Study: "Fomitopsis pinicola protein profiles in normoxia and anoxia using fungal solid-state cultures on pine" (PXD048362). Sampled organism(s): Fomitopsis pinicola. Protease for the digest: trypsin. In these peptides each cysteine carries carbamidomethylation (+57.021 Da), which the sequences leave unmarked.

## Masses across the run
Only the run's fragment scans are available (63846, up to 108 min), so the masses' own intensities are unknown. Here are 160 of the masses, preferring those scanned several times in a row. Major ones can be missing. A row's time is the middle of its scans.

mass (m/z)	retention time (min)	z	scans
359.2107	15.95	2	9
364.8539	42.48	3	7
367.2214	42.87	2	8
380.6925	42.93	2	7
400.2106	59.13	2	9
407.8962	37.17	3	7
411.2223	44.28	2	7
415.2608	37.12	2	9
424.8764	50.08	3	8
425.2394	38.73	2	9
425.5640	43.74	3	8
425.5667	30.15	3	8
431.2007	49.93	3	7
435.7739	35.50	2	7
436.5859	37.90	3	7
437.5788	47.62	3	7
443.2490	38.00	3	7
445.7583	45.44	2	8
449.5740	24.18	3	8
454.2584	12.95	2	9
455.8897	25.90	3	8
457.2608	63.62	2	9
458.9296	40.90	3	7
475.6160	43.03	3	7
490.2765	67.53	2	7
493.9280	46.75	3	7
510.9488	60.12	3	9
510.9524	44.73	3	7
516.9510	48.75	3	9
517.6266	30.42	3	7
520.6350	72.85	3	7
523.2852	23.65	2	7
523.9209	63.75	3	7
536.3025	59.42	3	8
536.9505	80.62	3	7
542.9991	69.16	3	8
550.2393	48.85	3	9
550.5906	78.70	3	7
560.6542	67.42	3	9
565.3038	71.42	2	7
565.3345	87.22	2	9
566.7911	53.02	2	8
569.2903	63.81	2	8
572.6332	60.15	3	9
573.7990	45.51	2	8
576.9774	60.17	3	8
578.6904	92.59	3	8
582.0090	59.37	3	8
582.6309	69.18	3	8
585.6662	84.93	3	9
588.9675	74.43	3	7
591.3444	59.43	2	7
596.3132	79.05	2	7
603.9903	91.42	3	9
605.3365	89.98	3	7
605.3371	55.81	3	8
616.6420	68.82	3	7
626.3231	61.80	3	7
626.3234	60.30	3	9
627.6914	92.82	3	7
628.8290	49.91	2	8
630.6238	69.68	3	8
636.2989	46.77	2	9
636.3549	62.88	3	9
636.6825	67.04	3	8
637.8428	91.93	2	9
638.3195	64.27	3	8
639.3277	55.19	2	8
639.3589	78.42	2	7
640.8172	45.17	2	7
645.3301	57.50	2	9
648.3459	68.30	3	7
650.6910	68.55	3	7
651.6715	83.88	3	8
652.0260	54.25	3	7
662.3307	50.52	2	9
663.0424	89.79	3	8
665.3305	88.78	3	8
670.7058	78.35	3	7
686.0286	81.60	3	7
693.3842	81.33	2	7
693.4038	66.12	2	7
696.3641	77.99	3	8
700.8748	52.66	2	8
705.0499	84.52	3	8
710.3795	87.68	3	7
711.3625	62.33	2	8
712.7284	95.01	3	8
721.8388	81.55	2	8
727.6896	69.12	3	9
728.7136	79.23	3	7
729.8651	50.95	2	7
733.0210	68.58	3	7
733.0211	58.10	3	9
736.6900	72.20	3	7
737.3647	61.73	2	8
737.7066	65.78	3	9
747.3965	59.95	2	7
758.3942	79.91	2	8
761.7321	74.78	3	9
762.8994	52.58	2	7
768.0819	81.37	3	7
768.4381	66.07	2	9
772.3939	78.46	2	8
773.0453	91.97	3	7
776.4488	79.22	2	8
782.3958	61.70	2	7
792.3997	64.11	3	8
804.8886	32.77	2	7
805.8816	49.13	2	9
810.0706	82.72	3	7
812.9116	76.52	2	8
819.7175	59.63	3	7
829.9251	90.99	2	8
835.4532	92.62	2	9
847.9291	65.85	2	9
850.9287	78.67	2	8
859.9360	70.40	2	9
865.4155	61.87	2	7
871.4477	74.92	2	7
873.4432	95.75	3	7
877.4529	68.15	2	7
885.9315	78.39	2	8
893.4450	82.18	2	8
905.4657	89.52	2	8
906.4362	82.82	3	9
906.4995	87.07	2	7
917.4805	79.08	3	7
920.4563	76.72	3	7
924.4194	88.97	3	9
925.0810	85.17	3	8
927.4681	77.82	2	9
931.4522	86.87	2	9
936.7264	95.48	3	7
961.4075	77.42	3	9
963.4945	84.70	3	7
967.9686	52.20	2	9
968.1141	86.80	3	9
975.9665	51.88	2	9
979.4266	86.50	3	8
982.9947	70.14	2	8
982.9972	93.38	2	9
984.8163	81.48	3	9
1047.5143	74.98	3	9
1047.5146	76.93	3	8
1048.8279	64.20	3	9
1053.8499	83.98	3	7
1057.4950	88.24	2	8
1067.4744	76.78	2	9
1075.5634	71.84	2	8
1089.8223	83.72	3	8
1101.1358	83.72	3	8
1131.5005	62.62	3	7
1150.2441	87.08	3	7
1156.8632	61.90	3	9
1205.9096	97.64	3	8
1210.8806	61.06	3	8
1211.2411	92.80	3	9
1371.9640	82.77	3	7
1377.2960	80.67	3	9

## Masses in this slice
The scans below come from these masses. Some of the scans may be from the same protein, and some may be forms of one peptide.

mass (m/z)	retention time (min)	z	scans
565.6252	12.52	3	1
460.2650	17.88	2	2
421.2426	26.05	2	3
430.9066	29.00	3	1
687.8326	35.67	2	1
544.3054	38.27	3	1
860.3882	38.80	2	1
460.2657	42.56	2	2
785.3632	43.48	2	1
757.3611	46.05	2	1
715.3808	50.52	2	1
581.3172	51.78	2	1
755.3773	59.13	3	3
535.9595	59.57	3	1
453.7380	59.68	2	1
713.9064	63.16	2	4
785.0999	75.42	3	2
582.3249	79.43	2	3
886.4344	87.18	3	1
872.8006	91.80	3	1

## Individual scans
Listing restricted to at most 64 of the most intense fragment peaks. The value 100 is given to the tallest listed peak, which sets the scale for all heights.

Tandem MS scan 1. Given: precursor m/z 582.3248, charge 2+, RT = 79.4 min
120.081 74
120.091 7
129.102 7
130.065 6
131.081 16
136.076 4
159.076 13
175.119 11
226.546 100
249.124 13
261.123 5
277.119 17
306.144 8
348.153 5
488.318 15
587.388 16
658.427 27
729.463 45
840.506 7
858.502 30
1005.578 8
Candidates:
1. SAFEAAVSLLR	0.99
Peak identities: imm F = 120.081; a2+ = 131.081; b2+ = 159.076; y1+ = 175.119; int. FE-CO = 249.124; int. FE = 277.119; b3+ = 306.144; int. AFE = 348.153; y4+ = 488.318; y5+ = 587.388; y6+ = 658.427; y7+ = 729.463; y8-H2O+ = 840.506; y8+ = 858.502; y9+ = 1005.578

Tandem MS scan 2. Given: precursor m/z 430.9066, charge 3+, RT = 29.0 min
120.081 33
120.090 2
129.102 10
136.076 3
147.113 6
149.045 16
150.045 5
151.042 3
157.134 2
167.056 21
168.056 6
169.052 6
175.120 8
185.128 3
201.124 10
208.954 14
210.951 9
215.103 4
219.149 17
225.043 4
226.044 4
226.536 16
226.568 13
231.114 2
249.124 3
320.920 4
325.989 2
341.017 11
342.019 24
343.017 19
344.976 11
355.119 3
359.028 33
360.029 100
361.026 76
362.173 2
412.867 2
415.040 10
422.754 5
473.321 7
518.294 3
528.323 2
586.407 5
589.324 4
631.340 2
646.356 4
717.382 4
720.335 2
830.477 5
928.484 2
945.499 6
Candidates:
1. VFVDLAQKQDK	0.90
Peak identities: imm F = 120.081; y1-H2O+ = 129.102; y1+ = 147.113; a2+ = 219.149; y4+ = 518.294; y5+ = 646.356; y6+ = 717.382; y7+ = 830.477; y8-NH3+ = 928.484; y8+ = 945.499

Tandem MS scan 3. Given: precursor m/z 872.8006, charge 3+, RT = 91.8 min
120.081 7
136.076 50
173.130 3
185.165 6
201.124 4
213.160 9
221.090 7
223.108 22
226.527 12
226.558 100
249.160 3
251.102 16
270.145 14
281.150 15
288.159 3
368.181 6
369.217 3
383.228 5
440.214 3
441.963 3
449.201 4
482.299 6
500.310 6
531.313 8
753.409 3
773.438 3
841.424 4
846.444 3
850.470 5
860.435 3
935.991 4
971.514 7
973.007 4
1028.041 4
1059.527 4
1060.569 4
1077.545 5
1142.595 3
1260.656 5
Candidates: no reliable match

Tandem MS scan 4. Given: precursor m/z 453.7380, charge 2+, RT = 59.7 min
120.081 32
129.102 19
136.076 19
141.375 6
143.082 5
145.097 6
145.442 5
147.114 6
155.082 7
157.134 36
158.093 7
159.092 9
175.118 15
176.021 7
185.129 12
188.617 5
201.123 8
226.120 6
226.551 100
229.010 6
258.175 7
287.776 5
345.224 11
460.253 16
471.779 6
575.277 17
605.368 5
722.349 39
Candidates:
1. ALFDDLGR	0.99
Peak identities: imm F = 120.081; a2+ = 157.134; y1-NH3+ = 158.093; y1+ = 175.118; b2+ = 185.129; y3+ = 345.224; y4+ = 460.253; y5+ = 575.277; y6+ = 722.349

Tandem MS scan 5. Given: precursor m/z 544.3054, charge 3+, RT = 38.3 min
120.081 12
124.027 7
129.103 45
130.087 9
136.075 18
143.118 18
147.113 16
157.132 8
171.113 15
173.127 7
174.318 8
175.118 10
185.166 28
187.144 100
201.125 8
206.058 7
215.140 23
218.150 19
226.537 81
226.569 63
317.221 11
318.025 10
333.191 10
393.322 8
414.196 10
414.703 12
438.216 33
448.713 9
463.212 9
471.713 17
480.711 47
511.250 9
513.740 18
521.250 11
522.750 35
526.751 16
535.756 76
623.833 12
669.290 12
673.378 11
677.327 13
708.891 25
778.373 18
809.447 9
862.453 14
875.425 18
Candidates:
1. TLAVNAAKDSTELVAK	0.90
Peak identities: y1-H2O+ = 129.103; y1-NH3+ = 130.087; y1+ = 147.113; a2+ = 187.144; y2-NH3+ = 201.125; b2+ = 215.140; y2+ = 218.150; y3+ = 317.221; y12++ = 623.833; y13++ = 673.378; y14++ = 708.891; y8+ = 862.453

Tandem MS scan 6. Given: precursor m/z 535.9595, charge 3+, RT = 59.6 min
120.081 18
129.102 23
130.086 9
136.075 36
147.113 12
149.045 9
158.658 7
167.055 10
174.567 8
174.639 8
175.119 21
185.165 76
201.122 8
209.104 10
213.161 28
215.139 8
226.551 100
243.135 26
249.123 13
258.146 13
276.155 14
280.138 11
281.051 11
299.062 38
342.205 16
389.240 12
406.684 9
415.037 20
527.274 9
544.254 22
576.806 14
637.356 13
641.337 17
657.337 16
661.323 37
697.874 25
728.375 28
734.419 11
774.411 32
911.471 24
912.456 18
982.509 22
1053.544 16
Candidates:
1. YTAHALALQTFIEK	0.99
Peak identities: imm F = 120.081; y1-H2O+ = 129.102; y1-NH3+ = 130.086; imm Y = 136.075; y1+ = 147.113; y2-H2O+ = 258.146; y2+ = 276.155; int. AHA = 280.138; y3+ = 389.240; b10-NH3++ = 527.274; b5+ = 544.254; y5+ = 637.356; b6+ = 657.337; b7+ = 728.375; b10-NH3+ = 1053.544
Likely also present: LVLEVAAHLGENSVR (3+, m/z 536.30): y1+ = 175.119; b2+ = 213.161; y6+ = 661.323; y7+ = 774.411; y8+ = 911.471; y9+ = 982.509

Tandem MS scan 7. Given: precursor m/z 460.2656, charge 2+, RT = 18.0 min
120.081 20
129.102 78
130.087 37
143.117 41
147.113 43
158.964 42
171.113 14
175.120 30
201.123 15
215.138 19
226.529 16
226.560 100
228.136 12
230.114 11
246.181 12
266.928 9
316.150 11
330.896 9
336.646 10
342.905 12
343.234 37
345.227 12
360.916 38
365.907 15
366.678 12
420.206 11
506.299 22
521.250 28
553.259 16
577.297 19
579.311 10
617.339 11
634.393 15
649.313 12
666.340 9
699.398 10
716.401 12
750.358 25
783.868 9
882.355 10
Candidates:
1. GDIKYPVK	0.98
Peak identities: y1-H2O+ = 129.102; y1-NH3+ = 130.087; y1+ = 147.113; y2+ = 246.181; y3+ = 343.234; y4+ = 506.299; b5+ = 577.297; y5+ = 634.393
Likely also present: GITQTGMGR (2+, m/z 460.73): b2+ = 171.113; y1+ = 175.120; y4+ = 420.206; y5+ = 521.250; y6+ = 649.313; y7+ = 750.358

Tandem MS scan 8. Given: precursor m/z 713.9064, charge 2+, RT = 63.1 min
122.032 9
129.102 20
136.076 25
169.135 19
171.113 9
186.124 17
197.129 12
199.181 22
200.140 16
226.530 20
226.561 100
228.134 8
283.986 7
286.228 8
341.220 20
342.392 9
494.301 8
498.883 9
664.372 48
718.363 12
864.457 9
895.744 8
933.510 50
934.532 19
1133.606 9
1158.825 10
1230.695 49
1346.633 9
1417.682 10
Candidates:
1. VPPSLPSGQYLIR	0.90
Peak identities: imm Y = 136.076; a2+ = 169.135; b2+ = 197.129; b5+ = 494.301; y12++ = 664.372; y8+ = 933.510; y11+ = 1230.695

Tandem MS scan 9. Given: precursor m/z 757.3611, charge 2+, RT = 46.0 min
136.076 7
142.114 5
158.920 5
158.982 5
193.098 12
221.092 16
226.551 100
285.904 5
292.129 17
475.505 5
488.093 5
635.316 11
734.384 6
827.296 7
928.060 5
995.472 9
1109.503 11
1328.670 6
Candidates:
1. GYALNCTVASQAMK	0.90
Peak identities: imm Y = 136.076; a2+ = 193.098; b2+ = 221.092; b3+ = 292.129; y6+ = 635.316; y7+ = 734.384; y9+ = 995.472; y10+ = 1109.503

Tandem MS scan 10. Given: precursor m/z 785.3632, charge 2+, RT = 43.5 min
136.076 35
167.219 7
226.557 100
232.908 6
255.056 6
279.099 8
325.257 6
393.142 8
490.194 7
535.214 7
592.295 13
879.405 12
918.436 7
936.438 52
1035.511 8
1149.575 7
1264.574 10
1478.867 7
Candidates:
1. AAYDNVGTWSQTEK	0.90
Peak identities: imm Y = 136.076; int. YD = 279.099; int. YDN = 393.142; b5+ = 535.214; y5+ = 592.295; y7+ = 879.405; y8-H2O+ = 918.436; y8+ = 936.438; y9+ = 1035.511; y11+ = 1264.574

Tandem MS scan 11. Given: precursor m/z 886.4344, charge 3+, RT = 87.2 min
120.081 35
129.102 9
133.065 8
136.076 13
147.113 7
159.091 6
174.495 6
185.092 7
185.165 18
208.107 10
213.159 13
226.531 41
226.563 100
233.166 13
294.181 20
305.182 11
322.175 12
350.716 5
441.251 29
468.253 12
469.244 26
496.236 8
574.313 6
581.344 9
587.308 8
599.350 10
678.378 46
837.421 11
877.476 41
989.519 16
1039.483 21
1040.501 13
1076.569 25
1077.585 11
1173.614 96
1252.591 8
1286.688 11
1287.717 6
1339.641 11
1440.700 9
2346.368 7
Candidates:
1. IVFGSSPSTAAQATSNVSDWYELAR	0.90
Peak identities: imm F = 120.081; imm Y = 136.076; imm W = 159.091; a2+ = 185.165; b2+ = 213.159; y6+ = 837.421; y8+ = 1039.483; y10+ = 1252.591; y11+ = 1339.641
Likely also present: QPIFLPSPVDPLYSAK (2+, m/z 886.49): y1+ = 147.113; y3+ = 305.182; b5+ = 599.350; y6+ = 678.378; y11+ = 1173.614; y12+ = 1286.688

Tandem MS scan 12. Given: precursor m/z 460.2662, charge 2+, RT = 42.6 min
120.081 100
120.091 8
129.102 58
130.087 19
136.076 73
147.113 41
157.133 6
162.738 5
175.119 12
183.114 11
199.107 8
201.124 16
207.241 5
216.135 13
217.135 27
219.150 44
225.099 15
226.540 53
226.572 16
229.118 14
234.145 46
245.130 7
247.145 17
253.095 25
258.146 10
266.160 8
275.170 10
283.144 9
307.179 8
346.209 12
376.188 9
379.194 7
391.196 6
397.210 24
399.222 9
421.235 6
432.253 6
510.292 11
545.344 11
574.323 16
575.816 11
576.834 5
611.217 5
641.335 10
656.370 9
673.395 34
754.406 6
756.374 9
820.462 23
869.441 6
Candidates:
1. VFVDLAQK	0.99
Peak identities: imm F = 120.081; y1-H2O+ = 129.102; y1-NH3+ = 130.087; y1+ = 147.113; a2+ = 219.150; b2+ = 247.145; y2-NH3+ = 258.146; y2+ = 275.170; b3+ = 346.209; int. VDLA = 399.222; b5+ = 574.323; y6-NH3+ = 656.370; y6+ = 673.395; y7+ = 820.462

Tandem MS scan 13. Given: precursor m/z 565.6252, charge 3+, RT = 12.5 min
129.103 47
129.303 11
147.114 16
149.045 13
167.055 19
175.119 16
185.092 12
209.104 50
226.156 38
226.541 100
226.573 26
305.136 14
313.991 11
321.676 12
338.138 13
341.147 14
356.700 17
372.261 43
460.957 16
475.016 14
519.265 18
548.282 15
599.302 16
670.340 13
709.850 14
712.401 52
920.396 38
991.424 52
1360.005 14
Candidates:
1. AYHNIAQNAPAGDPKK	0.90
Peak identities: y1-H2O+ = 129.103; y1+ = 147.114; int. PAGD = 341.147; y7++ = 356.700; y3+ = 372.261; b5+ = 599.302; b6+ = 670.340; y7+ = 712.401

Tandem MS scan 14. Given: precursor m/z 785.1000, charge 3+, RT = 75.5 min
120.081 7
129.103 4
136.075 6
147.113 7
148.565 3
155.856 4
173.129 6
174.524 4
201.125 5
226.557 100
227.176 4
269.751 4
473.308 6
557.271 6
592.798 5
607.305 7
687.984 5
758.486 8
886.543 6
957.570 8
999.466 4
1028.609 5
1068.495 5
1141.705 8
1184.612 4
Candidates:
1. ISGQDVRDQNVLAAQTIANIVK	0.90
Peak identities: y1-H2O+ = 129.103; y1+ = 147.113; a2+ = 173.129; b2+ = 201.125; y4+ = 473.308; b10++ = 557.271; y7+ = 758.486; y8+ = 886.543; y9+ = 957.570; b9+ = 999.466; y10+ = 1028.609; y11+ = 1141.705

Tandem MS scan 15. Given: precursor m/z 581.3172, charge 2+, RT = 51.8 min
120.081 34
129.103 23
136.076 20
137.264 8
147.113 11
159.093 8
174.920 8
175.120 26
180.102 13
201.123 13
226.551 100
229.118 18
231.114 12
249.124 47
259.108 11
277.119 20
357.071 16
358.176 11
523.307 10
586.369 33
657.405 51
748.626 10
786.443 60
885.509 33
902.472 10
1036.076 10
Candidates:
1. EFVEAGAIAVR	0.99
Peak identities: imm F = 120.081; y1+ = 175.120; int. VE-CO = 201.123; int. VE = 229.118; a2+ = 249.124; b2-H2O+ = 259.108; b2+ = 277.119; b3-H2O+ = 358.176; y6+ = 586.369; y7+ = 657.405; y8+ = 786.443; y9+ = 885.509

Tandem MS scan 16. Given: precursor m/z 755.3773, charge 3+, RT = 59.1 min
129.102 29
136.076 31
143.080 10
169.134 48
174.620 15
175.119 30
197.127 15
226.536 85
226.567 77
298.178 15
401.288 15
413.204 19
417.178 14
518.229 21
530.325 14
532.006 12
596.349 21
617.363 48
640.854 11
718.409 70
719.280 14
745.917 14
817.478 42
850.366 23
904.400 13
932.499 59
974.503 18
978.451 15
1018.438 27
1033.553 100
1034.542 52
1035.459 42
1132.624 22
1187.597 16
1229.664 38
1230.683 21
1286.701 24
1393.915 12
Candidates:
1. KTDNYNNQGPVTDVTSELIR	0.99
Peak identities: imm Y = 136.076; int. PV-CO = 169.134; y1+ = 175.119; int. PV = 197.127; int. PVT = 298.178; y3+ = 401.288; int. PVTD = 413.204; b7-NH3++ = 417.178; b9++ = 518.229; y4+ = 530.325; y5+ = 617.363; y6+ = 718.409; y7+ = 817.478; b7+ = 850.366; y8+ = 932.499; b9-NH3+ = 1018.438; y9+ = 1033.553; b9+ = 1035.459; y10+ = 1132.624; y11+ = 1229.664; y12+ = 1286.701

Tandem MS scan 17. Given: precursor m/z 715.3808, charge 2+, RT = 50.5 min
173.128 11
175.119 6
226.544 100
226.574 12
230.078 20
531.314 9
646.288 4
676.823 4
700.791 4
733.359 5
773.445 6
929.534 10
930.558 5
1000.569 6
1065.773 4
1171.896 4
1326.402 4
Candidates:
1. DNVTAGVLEPTVSK	0.90
Peak identities: b2+ = 230.078; y5+ = 531.314; y7+ = 773.445; y9+ = 929.534; y10+ = 1000.569

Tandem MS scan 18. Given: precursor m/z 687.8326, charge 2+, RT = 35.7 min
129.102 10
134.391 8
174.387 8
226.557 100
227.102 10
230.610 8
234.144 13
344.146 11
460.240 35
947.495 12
Candidates:
1. IDDAIQCVPESK	0.90
Peak identities: y1-H2O+ = 129.102; y2+ = 234.144; b3+ = 344.146; y4+ = 460.240

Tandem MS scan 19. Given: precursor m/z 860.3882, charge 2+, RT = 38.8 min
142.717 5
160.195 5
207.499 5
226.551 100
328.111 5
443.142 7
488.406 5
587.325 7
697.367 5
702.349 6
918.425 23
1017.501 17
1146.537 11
Candidates:
1. ESEDLEVSEDGNQIR	0.90
Peak identities: b3-H2O+ = 328.111; b4-H2O+ = 443.142; y5+ = 587.325; y6+ = 702.349; y8+ = 918.425; y9+ = 1017.501; y10+ = 1146.537

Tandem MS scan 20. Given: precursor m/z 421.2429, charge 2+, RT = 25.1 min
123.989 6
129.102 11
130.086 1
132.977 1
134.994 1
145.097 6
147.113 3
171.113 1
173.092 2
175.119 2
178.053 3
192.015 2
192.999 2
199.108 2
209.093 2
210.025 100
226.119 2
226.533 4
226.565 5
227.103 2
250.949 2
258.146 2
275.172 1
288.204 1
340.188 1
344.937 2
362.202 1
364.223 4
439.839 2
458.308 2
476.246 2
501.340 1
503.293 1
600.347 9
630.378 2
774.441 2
Candidates:
1. GGPELLQK	0.90
Peak identities: y1-H2O+ = 129.102; y1-NH3+ = 130.086; y1+ = 147.113; y2-NH3+ = 258.146; y2+ = 275.172; y6++ = 364.223; y4+ = 501.340; y5+ = 630.378

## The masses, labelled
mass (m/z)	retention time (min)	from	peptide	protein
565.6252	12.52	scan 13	AYHNIAQNAPAGDPKK	T-complex protein 1 subunit alpha (S8ELA9)
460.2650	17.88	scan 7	GDIKYPVK	T-complex protein 1 subunit alpha (S8ELA9)
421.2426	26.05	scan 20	GGPELLQK	Protein transport protein SEC31 (A0A165N7Q2)
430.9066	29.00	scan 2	VFVDLAQKQDK	T-complex protein 1 subunit alpha (S8ELA9)
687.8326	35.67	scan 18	IDDAIQCVPESK	T-complex protein 1 subunit alpha (S8ELA9)
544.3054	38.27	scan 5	TLAVNAAKDSTELVAK	T-complex protein 1 subunit alpha (S8ELA9)
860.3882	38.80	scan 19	ESEDLEVSEDGNQIR	HTH La-type RNA-binding domain-containing protein (S8DSP1)
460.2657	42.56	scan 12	VFVDLAQK	T-complex protein 1 subunit alpha (S8ELA9)
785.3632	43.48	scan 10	AAYDNVGTWSQTEK	Aldehyde dehydrogenase (S8DP86)
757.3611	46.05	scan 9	GYALNCTVASQAMK	T-complex protein 1 subunit alpha (S8ELA9)
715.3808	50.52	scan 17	DNVTAGVLEPTVSK	T-complex protein 1 subunit alpha (S8ELA9)
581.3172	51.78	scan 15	EFVEAGAIAVR	T-complex protein 1 subunit alpha (S8ELA9)
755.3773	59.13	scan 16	KTDNYNNQGPVTDVTSELIR	lytic cellulose monooxygenase (C4-dehydrogenating) (S8F7D2)
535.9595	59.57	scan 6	YTAHALALQTFIEK	Protein transport protein SEC31 (A0A165N7Q2)
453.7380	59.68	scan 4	ALFDDLGR	Aldehyde dehydrogenase (S8DP86)
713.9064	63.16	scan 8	VPPSLPSGQYLIR	lytic cellulose monooxygenase (C4-dehydrogenating) (S8F7D2)
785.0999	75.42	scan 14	ISGQDVRDQNVLAAQTIANIVK	T-complex protein 1 subunit alpha (S8ELA9)
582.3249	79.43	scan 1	SAFEAAVSLLR	T-complex protein 1 subunit alpha (S8ELA9)
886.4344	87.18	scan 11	IVFGSSPSTAAQATSNVSDWYELAR	Uncharacterized protein (S8DST3)
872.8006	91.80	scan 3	unknown	-

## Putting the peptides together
- Scans 1, 2, 5, 7, 9, 12, 13, 14, 15, 17 and 18: 11 peptides of T-complex protein 1 subunit alpha (FOMPIDRAFT_1021074, S8ELA9, Fomitopsis schrenkii). These scans cover residues 17-38, 79-89, 191-198, 218-231, 304-314, 456-471, 474-489, 505-518 and 524-546 of its 554 residues.
- Scans 4 and 10: 2 peptides of Aldehyde dehydrogenase (FOMPIDRAFT_1033370, S8DP86, Fomitopsis schrenkii). These scans cover residues 56-63 and 85-98 of its 478 residues.
- Scans 6 and 20: 2 peptides of Protein transport protein SEC31 (DAEQUDRAFT_752055, A0A165N7Q2, Daedalea quercina). These scans cover residues 715-722 and 853-866 of its 1461 residues.
- Scans 8 and 16: 2 peptides of lytic cellulose monooxygenase (C4-dehydrogenating) (FOMPIDRAFT_43160, S8F7D2, Fomitopsis schrenkii). These scans cover residues 40-59 and 147-159 of its 234 residues.